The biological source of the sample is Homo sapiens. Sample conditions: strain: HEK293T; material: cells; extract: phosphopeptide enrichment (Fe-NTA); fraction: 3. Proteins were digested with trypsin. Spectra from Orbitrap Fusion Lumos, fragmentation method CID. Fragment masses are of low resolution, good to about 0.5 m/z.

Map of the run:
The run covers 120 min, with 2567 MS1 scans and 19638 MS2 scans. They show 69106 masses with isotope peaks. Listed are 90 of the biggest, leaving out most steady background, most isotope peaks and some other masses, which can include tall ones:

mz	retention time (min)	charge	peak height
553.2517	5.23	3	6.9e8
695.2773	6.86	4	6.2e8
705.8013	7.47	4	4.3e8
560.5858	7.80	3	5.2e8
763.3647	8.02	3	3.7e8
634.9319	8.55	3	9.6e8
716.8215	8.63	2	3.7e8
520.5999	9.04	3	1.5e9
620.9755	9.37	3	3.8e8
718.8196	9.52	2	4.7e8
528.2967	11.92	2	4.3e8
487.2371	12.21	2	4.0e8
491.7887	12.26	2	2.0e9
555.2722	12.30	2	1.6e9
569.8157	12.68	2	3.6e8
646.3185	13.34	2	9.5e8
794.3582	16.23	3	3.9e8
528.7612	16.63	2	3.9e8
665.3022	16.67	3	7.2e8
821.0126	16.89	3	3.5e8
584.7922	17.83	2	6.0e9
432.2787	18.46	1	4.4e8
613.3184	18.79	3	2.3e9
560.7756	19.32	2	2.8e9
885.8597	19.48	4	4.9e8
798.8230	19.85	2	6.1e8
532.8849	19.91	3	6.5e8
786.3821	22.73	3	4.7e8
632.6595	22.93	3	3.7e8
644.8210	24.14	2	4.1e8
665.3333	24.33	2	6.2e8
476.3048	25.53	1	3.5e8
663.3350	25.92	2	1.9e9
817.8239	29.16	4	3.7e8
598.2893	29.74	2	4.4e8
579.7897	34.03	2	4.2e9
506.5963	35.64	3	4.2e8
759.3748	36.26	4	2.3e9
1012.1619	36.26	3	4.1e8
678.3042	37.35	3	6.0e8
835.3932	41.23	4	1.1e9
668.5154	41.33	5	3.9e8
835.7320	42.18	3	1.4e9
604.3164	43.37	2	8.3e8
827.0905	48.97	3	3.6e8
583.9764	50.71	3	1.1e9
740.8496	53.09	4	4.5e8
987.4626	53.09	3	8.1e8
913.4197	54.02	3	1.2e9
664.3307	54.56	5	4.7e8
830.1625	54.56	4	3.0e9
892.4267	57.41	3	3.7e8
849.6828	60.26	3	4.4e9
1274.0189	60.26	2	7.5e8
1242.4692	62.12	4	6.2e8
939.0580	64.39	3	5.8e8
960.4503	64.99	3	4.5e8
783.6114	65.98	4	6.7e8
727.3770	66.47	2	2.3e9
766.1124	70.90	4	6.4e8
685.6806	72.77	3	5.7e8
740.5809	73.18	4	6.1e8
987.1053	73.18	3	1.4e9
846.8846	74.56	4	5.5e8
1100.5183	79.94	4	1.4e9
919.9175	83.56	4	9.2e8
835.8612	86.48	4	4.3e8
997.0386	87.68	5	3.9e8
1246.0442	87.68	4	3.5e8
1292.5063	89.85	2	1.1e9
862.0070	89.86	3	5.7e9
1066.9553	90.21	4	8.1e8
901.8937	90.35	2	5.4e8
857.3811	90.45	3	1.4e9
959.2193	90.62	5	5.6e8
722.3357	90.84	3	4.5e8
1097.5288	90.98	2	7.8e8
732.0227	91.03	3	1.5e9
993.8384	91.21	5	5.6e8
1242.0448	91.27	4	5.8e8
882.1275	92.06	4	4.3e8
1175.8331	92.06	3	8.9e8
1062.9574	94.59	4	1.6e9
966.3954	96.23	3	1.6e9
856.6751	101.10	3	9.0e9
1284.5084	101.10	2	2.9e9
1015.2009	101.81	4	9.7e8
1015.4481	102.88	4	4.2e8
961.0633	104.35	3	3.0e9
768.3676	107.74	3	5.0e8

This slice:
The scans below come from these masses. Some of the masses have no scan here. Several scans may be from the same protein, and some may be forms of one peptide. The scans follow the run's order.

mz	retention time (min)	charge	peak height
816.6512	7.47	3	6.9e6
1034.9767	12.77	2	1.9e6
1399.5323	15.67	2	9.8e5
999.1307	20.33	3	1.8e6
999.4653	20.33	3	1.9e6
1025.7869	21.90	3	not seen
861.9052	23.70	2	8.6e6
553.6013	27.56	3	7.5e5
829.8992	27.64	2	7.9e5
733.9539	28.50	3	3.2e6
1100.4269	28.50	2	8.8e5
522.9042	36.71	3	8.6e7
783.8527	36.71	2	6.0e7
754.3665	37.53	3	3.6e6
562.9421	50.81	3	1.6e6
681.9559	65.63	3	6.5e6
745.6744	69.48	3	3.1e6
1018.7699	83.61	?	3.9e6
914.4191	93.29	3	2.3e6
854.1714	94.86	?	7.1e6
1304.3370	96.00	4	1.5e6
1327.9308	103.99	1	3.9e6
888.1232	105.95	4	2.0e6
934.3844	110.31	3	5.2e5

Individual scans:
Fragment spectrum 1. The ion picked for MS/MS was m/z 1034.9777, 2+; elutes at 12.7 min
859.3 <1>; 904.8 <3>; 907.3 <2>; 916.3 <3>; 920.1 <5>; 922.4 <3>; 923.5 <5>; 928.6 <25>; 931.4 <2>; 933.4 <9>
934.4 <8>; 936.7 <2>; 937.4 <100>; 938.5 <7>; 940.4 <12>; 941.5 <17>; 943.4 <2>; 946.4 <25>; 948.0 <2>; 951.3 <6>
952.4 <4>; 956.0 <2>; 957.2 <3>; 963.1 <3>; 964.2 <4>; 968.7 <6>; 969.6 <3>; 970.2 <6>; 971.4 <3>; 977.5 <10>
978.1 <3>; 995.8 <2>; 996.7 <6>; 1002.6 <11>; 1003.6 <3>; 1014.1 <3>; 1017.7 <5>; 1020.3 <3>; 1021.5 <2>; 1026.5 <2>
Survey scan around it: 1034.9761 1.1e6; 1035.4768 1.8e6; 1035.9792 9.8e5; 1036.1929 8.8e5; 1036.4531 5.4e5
Candidate peptides:
1. [TMT6plex]-NHSGSRT[Phospho]PPVALNS[Phospho]SR, 0.20
2. [TMT6plex]-NHSGSRT[Phospho]PPVALNSS[Phospho]R, 0.20
3. [TMT6plex]-NHS[Phospho]GSRT[Phospho]PPVALNSSR, 0.10
4. [TMT6plex]-NHSGS[Phospho]RT[Phospho]PPVALNSSR, 0.10
Same sequence; the site is what is uncertain.
From: Serine/arginine repetitive matrix protein 2 (SRRM2, Q9UQ35), if the peptide is right
Fragment assignments (best match): 922.4 y9-H3PO4, 923.5 y8, 1002.6 y9-H2O, 1003.6 y9-H2O isotope

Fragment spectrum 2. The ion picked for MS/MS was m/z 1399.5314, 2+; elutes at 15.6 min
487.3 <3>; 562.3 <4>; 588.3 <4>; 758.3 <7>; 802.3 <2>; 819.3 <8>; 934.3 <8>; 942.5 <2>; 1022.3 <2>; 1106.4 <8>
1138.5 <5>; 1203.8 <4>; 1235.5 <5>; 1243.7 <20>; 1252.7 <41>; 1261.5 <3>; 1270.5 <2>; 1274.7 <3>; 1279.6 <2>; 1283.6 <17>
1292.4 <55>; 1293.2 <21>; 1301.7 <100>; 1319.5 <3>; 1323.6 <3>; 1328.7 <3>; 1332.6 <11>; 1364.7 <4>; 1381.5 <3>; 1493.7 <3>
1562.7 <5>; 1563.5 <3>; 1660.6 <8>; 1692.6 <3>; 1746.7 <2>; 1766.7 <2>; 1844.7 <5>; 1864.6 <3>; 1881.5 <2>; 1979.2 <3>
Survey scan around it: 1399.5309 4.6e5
Candidate peptides:
1. [TMT6plex]-TGVTS[Phospho]TS[Phospho]DS[Phospho]EEEGDDQEGEK[TMT6plex], 0.65
2. [TMT6plex]-TGVTST[Phospho]S[Phospho]DS[Phospho]EEEGDDQEGEK[TMT6plex], 0.15
3. [TMT6plex]-TGVTS[Phospho]T[Phospho]SDS[Phospho]EEEGDDQEGEK[TMT6plex], 0.10
Same sequence; the site is what is uncertain.
From: PC4 and SFRS1-interacting protein (PSIP1, O75475)
Fragment assignments (best match): 562.3 y3, 588.3 b4, 758.3 b6-H3PO4, 802.3 y5-NH3, 819.3 y5, 934.3 y6, 1022.3 y15 2+, 1106.4 y8, 1138.5 b8, 1235.5 y9, 1364.7 y10, 1493.7 y11, 1562.7 y12-H3PO4, 1660.6 y12, 1692.6 b12, 1766.7 b14-H3PO4, 1844.7 y14-H3PO4, 1864.6 b14, 1881.5 b15-H3PO4

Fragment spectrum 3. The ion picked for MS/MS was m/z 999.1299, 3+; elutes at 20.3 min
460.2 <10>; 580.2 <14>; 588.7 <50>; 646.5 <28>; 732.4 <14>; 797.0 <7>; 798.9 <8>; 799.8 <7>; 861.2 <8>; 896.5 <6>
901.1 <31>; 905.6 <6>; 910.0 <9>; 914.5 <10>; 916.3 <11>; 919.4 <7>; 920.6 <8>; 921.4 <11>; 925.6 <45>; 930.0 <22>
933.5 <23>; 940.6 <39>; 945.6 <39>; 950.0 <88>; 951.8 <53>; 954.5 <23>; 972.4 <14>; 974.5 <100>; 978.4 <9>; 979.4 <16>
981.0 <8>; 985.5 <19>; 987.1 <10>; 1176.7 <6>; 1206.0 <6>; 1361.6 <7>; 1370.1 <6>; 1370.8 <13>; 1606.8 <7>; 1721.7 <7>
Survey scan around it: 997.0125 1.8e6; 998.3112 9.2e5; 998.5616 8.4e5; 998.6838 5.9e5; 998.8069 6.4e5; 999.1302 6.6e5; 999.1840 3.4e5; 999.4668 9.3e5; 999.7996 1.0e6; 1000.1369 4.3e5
Candidate peptides:
1. [TMT6plex]-TGVTSTSDS[Phospho]EEEGDDQEGEK[TMT6plex]K[TMT6plex], 0.45
2. [TMT6plex]-TGVT[Phospho]STSDSEEEGDDQEGEK[TMT6plex]K[TMT6plex], 0.15
3. [TMT6plex]-TGVTSTS[Phospho]DSEEEGDDQEGEK[TMT6plex]K[TMT6plex], 0.15
4. [TMT6plex]-TGVTS[Phospho]TSDSEEEGDDQEGEK[TMT6plex]K[TMT6plex], 0.10
Same sequence; the site is what is uncertain.
From: PC4 and SFRS1-interacting protein (PSIP1, O75475)
Fragment assignments (best match): 460.2 y4 2+, 588.7 b10-H3PO4 2+ or y6 2+, 646.5 y7 2+, 732.4 y9 2+, 797.0 y10 2+, 861.2 b15-H3PO4 2+ or y11 2+, 919.4 y4, 925.6 b16-H3PO4 2+, 974.5 b16 2+, 978.4 b8, 1206.0 y18-H3PO4 2+, 1606.8 b14-H3PO4

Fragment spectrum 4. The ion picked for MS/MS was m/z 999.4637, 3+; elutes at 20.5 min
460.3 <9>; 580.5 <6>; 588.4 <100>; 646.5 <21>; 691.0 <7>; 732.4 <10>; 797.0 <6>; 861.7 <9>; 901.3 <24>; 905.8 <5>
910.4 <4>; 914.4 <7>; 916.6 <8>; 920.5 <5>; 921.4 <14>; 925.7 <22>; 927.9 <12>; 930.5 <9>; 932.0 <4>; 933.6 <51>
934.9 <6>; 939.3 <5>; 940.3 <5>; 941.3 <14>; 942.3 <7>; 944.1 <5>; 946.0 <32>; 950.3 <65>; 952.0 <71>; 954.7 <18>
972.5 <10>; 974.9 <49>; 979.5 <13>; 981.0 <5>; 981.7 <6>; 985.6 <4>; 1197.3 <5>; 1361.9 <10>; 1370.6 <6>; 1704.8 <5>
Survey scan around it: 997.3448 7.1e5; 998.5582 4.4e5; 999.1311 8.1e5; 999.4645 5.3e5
Candidate peptides:
1. [TMT6plex]-TGVTSTS[Phospho]DSEEEGDDQEGEK[TMT6plex]K[TMT6plex] at M+1, 0.30
2. [TMT6plex]-TGVTSTSDS[Phospho]EEEGDDQEGEK[TMT6plex]K[TMT6plex] at M+1, 0.20
3. [TMT6plex]-TGVTS[Phospho]TSDSEEEGDDQEGEK[TMT6plex]K[TMT6plex] at M+1, 0.15
4. [TMT6plex]-TGVTST[Phospho]SDSEEEGDDQEGEK[TMT6plex]K[TMT6plex] at M+1, 0.10
Same sequence; the site is what is uncertain.
From: PC4 and SFRS1-interacting protein (PSIP1, O75475), if the peptide is right
Fragment assignments (best match): 460.3 y4 2+, 588.4 b4, 646.5 y7 2+, 732.4 y9 2+, 797.0 y10 2+, 861.7 y11 2+ or b15-H3PO4 2+, 901.3 b15-H2O 2+, 910.4 b15 2+, 925.7 b16-H3PO4 2+ or y12 2+, 974.9 b16 2+

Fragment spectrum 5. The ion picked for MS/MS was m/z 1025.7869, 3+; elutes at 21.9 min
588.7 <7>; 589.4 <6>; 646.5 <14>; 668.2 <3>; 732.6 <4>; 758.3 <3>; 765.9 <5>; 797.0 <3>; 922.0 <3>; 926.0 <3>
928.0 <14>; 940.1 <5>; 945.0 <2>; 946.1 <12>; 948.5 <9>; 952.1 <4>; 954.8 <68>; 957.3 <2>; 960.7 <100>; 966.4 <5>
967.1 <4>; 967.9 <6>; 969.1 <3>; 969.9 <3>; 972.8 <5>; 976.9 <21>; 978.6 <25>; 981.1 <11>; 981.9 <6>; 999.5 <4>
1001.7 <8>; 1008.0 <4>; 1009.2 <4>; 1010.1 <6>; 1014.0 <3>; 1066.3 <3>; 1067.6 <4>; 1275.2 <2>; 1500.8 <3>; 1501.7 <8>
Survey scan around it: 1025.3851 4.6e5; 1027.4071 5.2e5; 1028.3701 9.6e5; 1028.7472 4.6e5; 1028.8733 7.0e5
Candidate peptides:
1. [TMT6plex]-TGVT[Phospho]STSDS[Phospho]EEEGDDQEGEK[TMT6plex]K[TMT6plex], 0.15
2. [TMT6plex]-TGVT[Phospho]STS[Phospho]DSEEEGDDQEGEK[TMT6plex]K[TMT6plex], 0.15
3. [TMT6plex]-T[Phospho]GVTSTSDS[Phospho]EEEGDDQEGEK[TMT6plex]K[TMT6plex], 0.10
4. [TMT6plex]-T[Phospho]GVTSTS[Phospho]DSEEEGDDQEGEK[TMT6plex]K[TMT6plex], 0.10
Same sequence; the site is what is uncertain.
From: PC4 and SFRS1-interacting protein (PSIP1, O75475), if the peptide is right
Fragment assignments (best match): 646.5 y7 2+, 668.2 b4, 732.6 y9 2+, 797.0 y10 2+, 926.0 y12 2+, 960.7 y13-H3PO4 2+

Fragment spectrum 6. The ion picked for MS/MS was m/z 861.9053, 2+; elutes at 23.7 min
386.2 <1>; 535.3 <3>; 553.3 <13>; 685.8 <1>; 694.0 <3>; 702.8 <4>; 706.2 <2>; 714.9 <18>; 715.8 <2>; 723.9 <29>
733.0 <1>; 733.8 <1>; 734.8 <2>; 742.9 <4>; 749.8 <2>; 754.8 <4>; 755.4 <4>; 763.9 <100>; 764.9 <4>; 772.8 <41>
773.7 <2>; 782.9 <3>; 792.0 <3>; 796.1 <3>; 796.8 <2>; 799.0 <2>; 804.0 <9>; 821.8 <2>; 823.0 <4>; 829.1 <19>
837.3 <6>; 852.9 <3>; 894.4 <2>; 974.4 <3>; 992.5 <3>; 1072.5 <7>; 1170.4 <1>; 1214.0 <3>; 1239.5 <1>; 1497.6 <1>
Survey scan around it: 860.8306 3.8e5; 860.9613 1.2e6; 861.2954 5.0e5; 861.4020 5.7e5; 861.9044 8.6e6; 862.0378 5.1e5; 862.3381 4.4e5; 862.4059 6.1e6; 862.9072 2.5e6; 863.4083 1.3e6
Candidate peptides:
1. [TMT6plex]-RS[Phospho]LT[Phospho]RS[Phospho]PPAIR, 0.50
From: Serine/arginine repetitive matrix protein 2 (SRRM2, Q9UQ35), if the peptide is right
Fragment assignments: 386.2 b1, 535.3 b2-H2O, 553.3 b2 or y5, 829.1 b4-H2O, 852.9 precursor-H2O 2+, 1239.5 y10-H3PO4

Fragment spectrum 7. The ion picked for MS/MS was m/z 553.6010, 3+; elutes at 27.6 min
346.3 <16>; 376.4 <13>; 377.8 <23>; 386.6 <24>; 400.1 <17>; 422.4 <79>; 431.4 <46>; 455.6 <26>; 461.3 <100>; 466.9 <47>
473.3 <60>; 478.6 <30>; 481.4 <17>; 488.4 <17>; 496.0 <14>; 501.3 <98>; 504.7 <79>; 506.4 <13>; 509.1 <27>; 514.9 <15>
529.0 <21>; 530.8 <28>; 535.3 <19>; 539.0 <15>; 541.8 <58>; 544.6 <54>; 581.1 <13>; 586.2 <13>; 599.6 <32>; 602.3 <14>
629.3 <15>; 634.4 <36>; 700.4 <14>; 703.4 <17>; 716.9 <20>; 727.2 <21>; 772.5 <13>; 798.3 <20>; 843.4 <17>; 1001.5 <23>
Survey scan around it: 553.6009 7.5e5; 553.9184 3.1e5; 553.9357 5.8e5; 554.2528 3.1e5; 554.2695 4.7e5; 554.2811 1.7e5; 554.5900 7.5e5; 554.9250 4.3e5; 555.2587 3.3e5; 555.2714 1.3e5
Candidate peptides:
1. [TMT6plex]-TASLTSAAS[Phospho]VDGNR, 0.98
From: Protein NDRG2 (NDRG2, Q9UN36)
Fragment assignments: 346.3 y3, 400.1 y7 2+, 422.4 b7-H2O 2+, 431.4 b7 2+, 461.3 y4 or a3, 466.9 b8 2+, 478.6 y9 2+, 501.3 b9-H3PO4 2+, 586.2 y11 2+, 599.6 b10 2+, 602.3 b4, 629.3 y12 2+ or y6-H3PO4, 703.4 b5, 727.2 y6, 772.5 b6-H2O, 798.3 y7, 1001.5 b9-H3PO4

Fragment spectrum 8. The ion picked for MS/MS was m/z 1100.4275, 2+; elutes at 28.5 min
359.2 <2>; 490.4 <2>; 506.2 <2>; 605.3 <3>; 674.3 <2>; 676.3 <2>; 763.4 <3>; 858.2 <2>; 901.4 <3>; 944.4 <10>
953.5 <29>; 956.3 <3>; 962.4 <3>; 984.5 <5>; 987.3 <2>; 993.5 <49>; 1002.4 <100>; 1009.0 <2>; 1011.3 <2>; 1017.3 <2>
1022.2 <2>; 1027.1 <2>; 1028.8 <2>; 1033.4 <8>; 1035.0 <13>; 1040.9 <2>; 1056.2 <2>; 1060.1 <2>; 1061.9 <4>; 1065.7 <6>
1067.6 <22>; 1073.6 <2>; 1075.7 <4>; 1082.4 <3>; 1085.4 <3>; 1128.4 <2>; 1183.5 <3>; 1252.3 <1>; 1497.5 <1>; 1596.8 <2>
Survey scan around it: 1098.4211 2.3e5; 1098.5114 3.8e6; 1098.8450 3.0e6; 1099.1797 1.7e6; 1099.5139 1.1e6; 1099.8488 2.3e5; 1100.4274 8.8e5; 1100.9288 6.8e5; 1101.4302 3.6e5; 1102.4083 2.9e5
Candidate peptides:
1. [TMT6plex]-EFVS[Phospho]S[Phospho]DES[Phospho]SSGENK[TMT6plex], 0.55
2. [TMT6plex]-EFVS[Phospho]S[Phospho]DESS[Phospho]SGENK[TMT6plex], 0.30
Same sequence; the site is what is uncertain.
From: FACT complex subunit SSRP1 (SSRP1, Q08945)
Fragment assignments (best match): 490.4 y2, 506.2 b2, 605.3 b3, 674.3 b4-H3PO4, 676.3 y4, 763.4 y5, 956.3 b6-H3PO4, 1085.4 b7-H3PO4, 1183.5 b7, 1252.3 b8-H3PO4, 1497.5 y11-H3PO4

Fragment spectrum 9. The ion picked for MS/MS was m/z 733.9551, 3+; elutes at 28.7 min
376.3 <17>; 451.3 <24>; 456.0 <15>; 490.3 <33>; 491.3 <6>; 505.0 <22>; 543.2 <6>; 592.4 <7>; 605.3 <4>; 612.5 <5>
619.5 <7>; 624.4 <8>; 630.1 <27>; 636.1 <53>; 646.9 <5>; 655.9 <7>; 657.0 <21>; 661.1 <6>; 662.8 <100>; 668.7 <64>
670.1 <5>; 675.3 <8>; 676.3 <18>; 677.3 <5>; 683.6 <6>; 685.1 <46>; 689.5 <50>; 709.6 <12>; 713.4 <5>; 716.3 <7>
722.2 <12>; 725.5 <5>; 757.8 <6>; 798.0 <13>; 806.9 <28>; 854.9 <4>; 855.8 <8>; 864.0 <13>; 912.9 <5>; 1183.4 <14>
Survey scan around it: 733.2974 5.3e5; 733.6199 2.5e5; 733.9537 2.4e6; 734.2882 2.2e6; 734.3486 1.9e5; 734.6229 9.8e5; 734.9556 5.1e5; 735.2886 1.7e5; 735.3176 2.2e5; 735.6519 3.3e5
Candidate peptides:
1. [TMT6plex]-EFVS[Phospho]S[Phospho]DESSS[Phospho]GENK[TMT6plex], 0.45
2. [TMT6plex]-EFVS[Phospho]S[Phospho]DESS[Phospho]SGENK[TMT6plex], 0.25
3. [TMT6plex]-EFVS[Phospho]S[Phospho]DES[Phospho]SSGENK[TMT6plex], 0.10
Same sequence; the site is what is uncertain.
From: FACT complex subunit SSRP1 (SSRP1, Q08945), if the peptide is right
Fragment assignments (best match): 376.3 y1, 490.3 y2, 491.3 y2 isotope, 543.2 b7-H3PO4 2+, 592.4 b7 2+, 605.3 b3, 619.5 y3, 630.1 b9-H3PO4 2+, 636.1 b8 2+, 676.3 y4, 677.3 y4 isotope, 798.0 y11 2+, 806.9 b12-H3PO4 2+, 855.8 b12 2+, 864.0 b13-H3PO4 2+, 1183.4 b7

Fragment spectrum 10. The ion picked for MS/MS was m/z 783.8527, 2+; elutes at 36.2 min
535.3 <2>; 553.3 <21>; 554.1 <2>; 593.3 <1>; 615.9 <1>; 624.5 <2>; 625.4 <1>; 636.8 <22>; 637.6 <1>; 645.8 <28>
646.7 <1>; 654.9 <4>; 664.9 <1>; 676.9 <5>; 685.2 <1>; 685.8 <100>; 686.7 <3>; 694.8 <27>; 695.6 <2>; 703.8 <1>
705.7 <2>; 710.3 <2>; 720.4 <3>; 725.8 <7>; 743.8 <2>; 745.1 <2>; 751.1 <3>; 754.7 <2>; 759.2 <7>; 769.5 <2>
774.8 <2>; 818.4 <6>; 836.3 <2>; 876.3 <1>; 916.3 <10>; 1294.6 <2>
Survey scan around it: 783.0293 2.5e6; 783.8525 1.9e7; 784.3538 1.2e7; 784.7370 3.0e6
Candidate peptides:
1. [TMT6plex]-S[Phospho]LT[Phospho]RS[Phospho]PPAIR, 0.85
From: Serine/arginine repetitive matrix protein 2 (SRRM2, Q9UQ35)
Fragment assignments: 535.3 y5-H2O, 553.3 y5, 593.3 b3-H3PO4, 720.4 y6, 774.8 precursor-H2O 2+, 916.3 b5-H3PO4, 1294.6 b9-H3PO4

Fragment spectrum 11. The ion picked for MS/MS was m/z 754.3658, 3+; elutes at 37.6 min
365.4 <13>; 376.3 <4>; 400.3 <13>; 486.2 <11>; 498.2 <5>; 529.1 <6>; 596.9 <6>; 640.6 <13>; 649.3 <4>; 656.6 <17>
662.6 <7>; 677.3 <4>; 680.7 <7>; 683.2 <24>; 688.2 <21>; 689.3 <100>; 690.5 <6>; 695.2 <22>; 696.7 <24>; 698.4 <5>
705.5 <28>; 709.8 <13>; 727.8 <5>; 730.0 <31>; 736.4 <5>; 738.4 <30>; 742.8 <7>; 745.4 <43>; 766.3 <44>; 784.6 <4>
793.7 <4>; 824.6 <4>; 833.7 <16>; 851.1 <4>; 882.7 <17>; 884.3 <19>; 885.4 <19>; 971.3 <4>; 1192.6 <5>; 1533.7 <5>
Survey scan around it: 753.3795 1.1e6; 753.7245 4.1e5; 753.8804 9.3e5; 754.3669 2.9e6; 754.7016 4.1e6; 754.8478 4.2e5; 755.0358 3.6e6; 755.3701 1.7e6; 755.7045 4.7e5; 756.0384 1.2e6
Candidate peptides:
1. [TMT6plex]-ST[Phospho]PHRT[Phospho]PIIT[Phospho]PNTK[TMT6plex], 0.60
2. [TMT6plex]-S[Phospho]TPHRT[Phospho]PIIT[Phospho]PNTK[TMT6plex], 0.35
Same sequence; the site is what is uncertain.
From: Anillin (ANLN, Q9NQW6)
Fragment assignments (best match): 376.3 y1, 400.3 b2-H3PO4, 486.2 b6-H3PO4 2+, 498.2 b2, 640.6 b8 2+, 649.3 y13 3+, 696.7 b9 2+, 738.4 b10-H3PO4 2+, 833.7 y12-H3PO4 2+ or y11 2+, 882.7 y12 2+, 971.3 b6-H3PO4, 1192.6 y8

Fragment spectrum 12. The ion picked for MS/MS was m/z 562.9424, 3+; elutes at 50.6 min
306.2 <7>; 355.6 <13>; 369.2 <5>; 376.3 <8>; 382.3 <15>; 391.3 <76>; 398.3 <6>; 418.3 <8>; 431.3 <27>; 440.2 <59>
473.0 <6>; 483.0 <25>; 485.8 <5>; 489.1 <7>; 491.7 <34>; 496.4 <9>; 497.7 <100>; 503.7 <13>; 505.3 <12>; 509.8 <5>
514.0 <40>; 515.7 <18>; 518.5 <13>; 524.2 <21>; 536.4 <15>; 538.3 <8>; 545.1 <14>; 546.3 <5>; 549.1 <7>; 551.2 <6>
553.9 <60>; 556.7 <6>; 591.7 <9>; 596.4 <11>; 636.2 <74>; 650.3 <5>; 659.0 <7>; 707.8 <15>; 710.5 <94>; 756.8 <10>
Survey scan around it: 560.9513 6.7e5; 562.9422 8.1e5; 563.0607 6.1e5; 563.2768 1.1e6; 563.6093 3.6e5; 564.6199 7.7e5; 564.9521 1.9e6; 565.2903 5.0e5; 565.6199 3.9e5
Candidate peptides:
1. [TMT6plex]-VS[Phospho]GRTS[Phospho]PPLLDR, 0.75
2. [TMT6plex]-VSGRT[Phospho]S[Phospho]PPLLDR, 0.15
3. [TMT6plex]-VS[Phospho]GRT[Phospho]SPPLLDR, 0.05
Same sequence; the site is what is uncertain.
From: Serine/arginine repetitive matrix protein 2 (SRRM2, Q9UQ35)
Fragment assignments (best match): 306.2 b4-H3PO4 2+, 355.6 y6 2+ or b4 2+, 398.3 b2-H3PO4, 440.2 b6-H3PO4 2+, 496.4 b2, 596.4 y10 2+ or y5-NH3, 650.3 b10-H3PO4 2+, 707.8 b11-H3PO4 2+, 710.5 y6, 756.8 b11 2+

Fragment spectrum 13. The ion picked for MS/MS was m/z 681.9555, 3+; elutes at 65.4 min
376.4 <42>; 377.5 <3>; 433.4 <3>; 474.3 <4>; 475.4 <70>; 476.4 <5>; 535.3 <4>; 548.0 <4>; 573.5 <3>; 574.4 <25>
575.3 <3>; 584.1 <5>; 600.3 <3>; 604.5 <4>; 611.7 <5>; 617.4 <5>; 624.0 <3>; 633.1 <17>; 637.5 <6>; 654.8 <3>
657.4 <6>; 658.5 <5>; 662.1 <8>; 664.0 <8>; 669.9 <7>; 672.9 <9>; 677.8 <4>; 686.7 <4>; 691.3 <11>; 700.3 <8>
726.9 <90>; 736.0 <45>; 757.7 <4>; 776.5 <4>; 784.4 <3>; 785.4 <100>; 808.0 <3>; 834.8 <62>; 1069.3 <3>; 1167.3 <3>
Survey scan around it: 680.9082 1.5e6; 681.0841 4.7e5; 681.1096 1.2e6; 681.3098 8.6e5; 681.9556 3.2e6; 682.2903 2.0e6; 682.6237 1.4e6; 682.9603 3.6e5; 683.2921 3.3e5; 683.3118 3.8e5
Candidate peptides:
1. [Acetyl]-S[Phospho]DQDHSMDEMTAVVK[TMT6plex], 0.60
2. [Acetyl]-SDQDHS[Phospho]MDEMTAVVK[TMT6plex], 0.35
Same sequence; the site is what is uncertain.
From: Transcription factor Sp1 (SP1, P08047)
Fragment assignments (best match): 376.4 y1, 377.5 y1 isotope, 475.4 y2, 476.4 y2 isotope, 535.3 b9-H3PO4 2+, 574.4 y3, 575.3 y3 isotope, 584.1 b9 2+, 686.7 b12-H3PO4 2+, 691.3 b11-H2O 2+, 700.3 b11 2+, 726.9 b12-H2O 2+, 736.0 b12 2+, 785.4 b13 2+, 834.8 b14 2+, 1069.3 b9-H3PO4, 1167.3 b9

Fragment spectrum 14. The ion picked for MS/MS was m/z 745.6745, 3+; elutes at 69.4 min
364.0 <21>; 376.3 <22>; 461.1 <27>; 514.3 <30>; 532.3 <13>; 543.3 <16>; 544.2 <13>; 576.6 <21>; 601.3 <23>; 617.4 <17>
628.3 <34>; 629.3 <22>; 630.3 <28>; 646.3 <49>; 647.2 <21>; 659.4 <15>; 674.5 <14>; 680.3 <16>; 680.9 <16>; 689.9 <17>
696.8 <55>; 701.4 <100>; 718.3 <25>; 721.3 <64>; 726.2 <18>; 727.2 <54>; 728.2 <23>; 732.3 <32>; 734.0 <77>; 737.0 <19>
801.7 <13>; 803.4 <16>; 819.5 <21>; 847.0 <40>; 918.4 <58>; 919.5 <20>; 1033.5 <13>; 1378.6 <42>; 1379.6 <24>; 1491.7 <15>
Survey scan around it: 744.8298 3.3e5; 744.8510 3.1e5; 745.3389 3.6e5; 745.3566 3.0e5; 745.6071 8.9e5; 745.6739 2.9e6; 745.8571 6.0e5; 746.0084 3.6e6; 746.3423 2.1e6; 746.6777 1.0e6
Candidate peptides:
1. [TMT6plex]-EIEMSVDDDDINSS[Phospho]K[TMT6plex], 0.98
From: Anillin (ANLN, Q9NQW6)
Fragment assignments: 376.3 y1, 532.3 y3-H3PO4, 543.3 y2, 601.3 b3, 630.3 y3, 646.3 y4-H3PO4, 647.2 y4-H3PO4 isotope, 659.4 y9 2+, 680.9 b10-H2O 2+, 689.9 b10 2+, 732.3 b4, 803.4 b12 2+, 819.5 b5, 847.0 b13 2+, 918.4 b6, 919.5 b6 isotope, 1033.5 b7, 1378.6 b10, 1379.6 b10 isotope, 1491.7 b11

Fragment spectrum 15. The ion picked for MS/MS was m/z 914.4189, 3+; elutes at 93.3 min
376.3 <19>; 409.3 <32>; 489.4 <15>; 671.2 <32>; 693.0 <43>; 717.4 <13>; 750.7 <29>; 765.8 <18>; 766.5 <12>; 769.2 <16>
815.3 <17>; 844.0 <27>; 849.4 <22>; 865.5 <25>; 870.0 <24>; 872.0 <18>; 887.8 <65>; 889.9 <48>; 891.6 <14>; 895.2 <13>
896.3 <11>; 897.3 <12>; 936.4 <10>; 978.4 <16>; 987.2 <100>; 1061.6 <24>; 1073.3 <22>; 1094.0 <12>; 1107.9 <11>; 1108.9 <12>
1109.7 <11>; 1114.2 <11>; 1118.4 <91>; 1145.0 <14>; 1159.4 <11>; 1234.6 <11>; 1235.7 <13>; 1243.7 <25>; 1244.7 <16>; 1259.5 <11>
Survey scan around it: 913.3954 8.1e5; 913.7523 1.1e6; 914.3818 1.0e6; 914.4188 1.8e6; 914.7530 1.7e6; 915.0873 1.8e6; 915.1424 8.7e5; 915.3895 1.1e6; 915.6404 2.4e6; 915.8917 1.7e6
Candidate peptides:
1. [TMT6plex]-AES[Phospho]GDSLGSEDRDLLYSIDAYR, 0.85
From: Anillin (ANLN, Q9NQW6)
Fragment assignments: 409.3 y3, 671.2 b5-H3PO4, 693.0 y11 2+, 750.7 y12 2+, 769.2 b5, 815.3 y13 2+ or b13 2+, 987.2 y17 2+, 1073.3 y19 2+, 1107.9 y20-H3PO4 2+, 1118.4 b19-H3PO4 2+

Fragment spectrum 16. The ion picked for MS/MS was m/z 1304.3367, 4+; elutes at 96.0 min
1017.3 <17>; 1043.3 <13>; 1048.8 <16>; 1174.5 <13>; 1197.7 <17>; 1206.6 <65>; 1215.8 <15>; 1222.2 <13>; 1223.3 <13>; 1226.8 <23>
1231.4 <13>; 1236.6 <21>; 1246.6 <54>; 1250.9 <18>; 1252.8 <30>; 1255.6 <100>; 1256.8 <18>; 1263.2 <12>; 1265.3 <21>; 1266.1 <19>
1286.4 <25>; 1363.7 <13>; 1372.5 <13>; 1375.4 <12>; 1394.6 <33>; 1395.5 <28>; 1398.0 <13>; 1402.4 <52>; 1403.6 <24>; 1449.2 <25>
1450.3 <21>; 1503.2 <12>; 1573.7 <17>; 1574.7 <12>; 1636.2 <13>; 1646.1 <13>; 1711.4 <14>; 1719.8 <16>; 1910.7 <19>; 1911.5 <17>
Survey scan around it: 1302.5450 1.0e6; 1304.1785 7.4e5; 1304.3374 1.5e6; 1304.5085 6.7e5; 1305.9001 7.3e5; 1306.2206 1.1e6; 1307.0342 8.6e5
Candidate peptides: unknown

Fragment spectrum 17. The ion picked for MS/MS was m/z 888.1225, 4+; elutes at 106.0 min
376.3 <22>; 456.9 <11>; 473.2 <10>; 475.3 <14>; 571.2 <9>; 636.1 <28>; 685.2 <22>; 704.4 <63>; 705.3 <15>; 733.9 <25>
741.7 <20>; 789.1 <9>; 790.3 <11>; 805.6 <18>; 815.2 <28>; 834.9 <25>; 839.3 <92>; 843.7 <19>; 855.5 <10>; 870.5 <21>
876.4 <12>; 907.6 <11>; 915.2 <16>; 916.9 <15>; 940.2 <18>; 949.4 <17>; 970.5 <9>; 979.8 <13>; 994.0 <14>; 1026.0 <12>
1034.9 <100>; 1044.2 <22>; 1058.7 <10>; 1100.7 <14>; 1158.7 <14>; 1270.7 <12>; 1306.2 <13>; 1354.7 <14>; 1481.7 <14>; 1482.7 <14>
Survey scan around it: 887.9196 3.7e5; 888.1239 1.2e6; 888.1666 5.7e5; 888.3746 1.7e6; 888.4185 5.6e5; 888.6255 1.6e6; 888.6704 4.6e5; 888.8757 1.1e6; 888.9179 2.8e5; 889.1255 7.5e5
Candidate peptides:
1. [TMT6plex]-QDS[Phospho]DS[Phospho]DVVDIEEAEHDFMGEAHPVVFSR, 0.70
2. [TMT6plex]-QDS[Phospho]DSDVVDIEEAEHDFMGEAHPVVFS[Phospho]R, 0.10
3. [TMT6plex]-QDSDS[Phospho]DVVDIEEAEHDFMGEAHPVVFS[Phospho]R, 0.05
Same sequence; the site is what is uncertain.
From: Calmodulin-regulated spectrin-associated protein 1 (CAMSAP1, Q5T5Y3)
Fragment assignments (best match): 456.9 y8 2+, 473.2 b2, 704.4 y6, 705.3 y6 isotope, 805.6 y21 3+, 815.2 y14 2+, 870.5 y15-H2O 2+, 915.2 y16 2+, 949.4 b22 3+ or b23-H3PO4 3+, 979.8 y17 2+, 1034.9 y18-H2O 2+, 1044.2 y18 2+, 1100.7 y19 2+, 1270.7 b20-H3PO4 2+

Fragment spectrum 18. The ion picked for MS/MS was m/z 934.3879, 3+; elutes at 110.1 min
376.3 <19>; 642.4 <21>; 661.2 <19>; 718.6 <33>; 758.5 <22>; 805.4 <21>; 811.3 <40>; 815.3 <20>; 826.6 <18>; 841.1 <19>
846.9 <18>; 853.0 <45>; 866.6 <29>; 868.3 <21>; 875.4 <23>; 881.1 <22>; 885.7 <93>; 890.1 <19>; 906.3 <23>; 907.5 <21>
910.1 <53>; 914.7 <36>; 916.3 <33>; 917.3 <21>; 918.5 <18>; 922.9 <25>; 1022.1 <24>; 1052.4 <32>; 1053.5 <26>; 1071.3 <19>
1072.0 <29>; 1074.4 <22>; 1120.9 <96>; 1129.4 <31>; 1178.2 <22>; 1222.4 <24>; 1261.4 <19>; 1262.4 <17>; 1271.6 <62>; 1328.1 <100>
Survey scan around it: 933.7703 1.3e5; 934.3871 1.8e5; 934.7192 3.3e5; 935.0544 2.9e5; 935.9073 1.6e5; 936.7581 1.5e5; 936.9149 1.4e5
Candidate peptides:
1. [TMT6plex]-IAVEYS[Phospho]DSEDDSEFDEVDWLE, 0.25
2. [TMT6plex]-IAVEYSDS[Phospho]EDDSEFDEVDWLE, 0.20
3. [TMT6plex]-IAVEYSDSEDDS[Phospho]EFDEVDWLE, 0.10
Same sequence; the site is what is uncertain.
From: Actin-binding protein WASF1 (WASF1, Q92558), if the peptide is right
Fragment assignments (best match): 642.4 b4, 661.2 y5, 718.6 b11-H3PO4 2+, 758.5 b11-H2O 2+, 805.4 b5, 811.3 b12 2+, 826.6 b13-H3PO4 2+, 866.6 b13-H2O 2+, 875.4 b13 2+, 1022.1 b16-H3PO4 2+, 1052.4 y8, 1053.5 y8 isotope, 1071.3 b16 2+ or b17-H3PO4 2+, 1120.9 b17 2+, 1129.4 b18-H3PO4 2+, 1178.2 b18 2+, 1222.4 b19-H3PO4 2+

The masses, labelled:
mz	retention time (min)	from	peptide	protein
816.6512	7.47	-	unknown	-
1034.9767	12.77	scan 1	[TMT6plex]-NHSGSRT[Phospho]PPVALNS[Phospho]SR (only a guess)	SRRM2, if the peptide is right
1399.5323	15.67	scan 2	[TMT6plex]-TGVTS[Phospho]TS[Phospho]DS[Phospho]EEEGDDQEGEK[TMT6plex] (site uncertain)	PSIP1
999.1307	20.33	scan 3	[TMT6plex]-TGVTSTSDS[Phospho]EEEGDDQEGEK[TMT6plex]K[TMT6plex] (site uncertain)	PSIP1
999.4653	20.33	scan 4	[TMT6plex]-TGVTSTS[Phospho]DSEEEGDDQEGEK[TMT6plex]K[TMT6plex] at M+1 (only a guess)	PSIP1, if the peptide is right
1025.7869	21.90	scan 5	[TMT6plex]-TGVT[Phospho]STSDS[Phospho]EEEGDDQEGEK[TMT6plex]K[TMT6plex] (only a guess)	PSIP1, if the peptide is right
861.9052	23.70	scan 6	[TMT6plex]-RS[Phospho]LT[Phospho]RS[Phospho]PPAIR (uncertain)	SRRM2, if the peptide is right
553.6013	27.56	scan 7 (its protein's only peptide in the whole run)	[TMT6plex]-TASLTSAAS[Phospho]VDGNR	NDRG2 (rests on one peptide)
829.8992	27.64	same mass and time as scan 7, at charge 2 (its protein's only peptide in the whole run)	[TMT6plex]-TASLTSAAS[Phospho]VDGNR	NDRG2 (rests on one peptide)
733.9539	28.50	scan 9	[TMT6plex]-EFVS[Phospho]S[Phospho]DESSS[Phospho]GENK[TMT6plex] (only a guess)	SSRP1, if the peptide is right
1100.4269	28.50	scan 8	[TMT6plex]-EFVS[Phospho]S[Phospho]DES[Phospho]SSGENK[TMT6plex] (site uncertain)	SSRP1
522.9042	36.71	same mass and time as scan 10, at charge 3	[TMT6plex]-S[Phospho]LT[Phospho]RS[Phospho]PPAIR	SRRM2
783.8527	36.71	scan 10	[TMT6plex]-S[Phospho]LT[Phospho]RS[Phospho]PPAIR	SRRM2
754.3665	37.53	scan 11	[TMT6plex]-ST[Phospho]PHRT[Phospho]PIIT[Phospho]PNTK[TMT6plex] (site uncertain)	ANLN
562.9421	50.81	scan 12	[TMT6plex]-VS[Phospho]GRTS[Phospho]PPLLDR (site uncertain)	SRRM2
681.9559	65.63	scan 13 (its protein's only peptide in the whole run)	[Acetyl]-S[Phospho]DQDHSMDEMTAVVK[TMT6plex] (site uncertain)	SP1 (rests on one peptide)
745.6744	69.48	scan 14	[TMT6plex]-EIEMSVDDDDINSS[Phospho]K[TMT6plex]	ANLN
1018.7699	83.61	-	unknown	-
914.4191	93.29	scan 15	[TMT6plex]-AES[Phospho]GDSLGSEDRDLLYSIDAYR	ANLN
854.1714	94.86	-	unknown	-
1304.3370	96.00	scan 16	unknown	-
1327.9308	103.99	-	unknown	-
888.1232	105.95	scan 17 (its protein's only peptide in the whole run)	[TMT6plex]-QDS[Phospho]DS[Phospho]DVVDIEEAEHDFMGEAHPVVFSR (site uncertain)	CAMSAP1 (rests on one peptide)
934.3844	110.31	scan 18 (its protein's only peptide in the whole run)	[TMT6plex]-IAVEYS[Phospho]DSEDDSEFDEVDWLE (only a guess)	WASF1, if the peptide is right (rests on one peptide)

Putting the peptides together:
- Scans 2 and 3: 2 peptides of PC4 and SFRS1-interacting protein (PSIP1, O75475). These scans cover residues 267-287 of its 530 residues. Scans 4 and 5 may belong here too.
- Scans 10 and 12: 2 peptides of Serine/arginine repetitive matrix protein 2 (SRRM2, Q9UQ35). These scans cover residues 2067-2076 and 2393-2404 of its 2752 residues. Scans 1 and 6 may belong here too.
- Scans 11, 14 and 15: 3 peptides of Anillin (ANLN, Q9NQW6). These scans cover residues 392-405, 549-563 and 656-677 of its 1124 residues.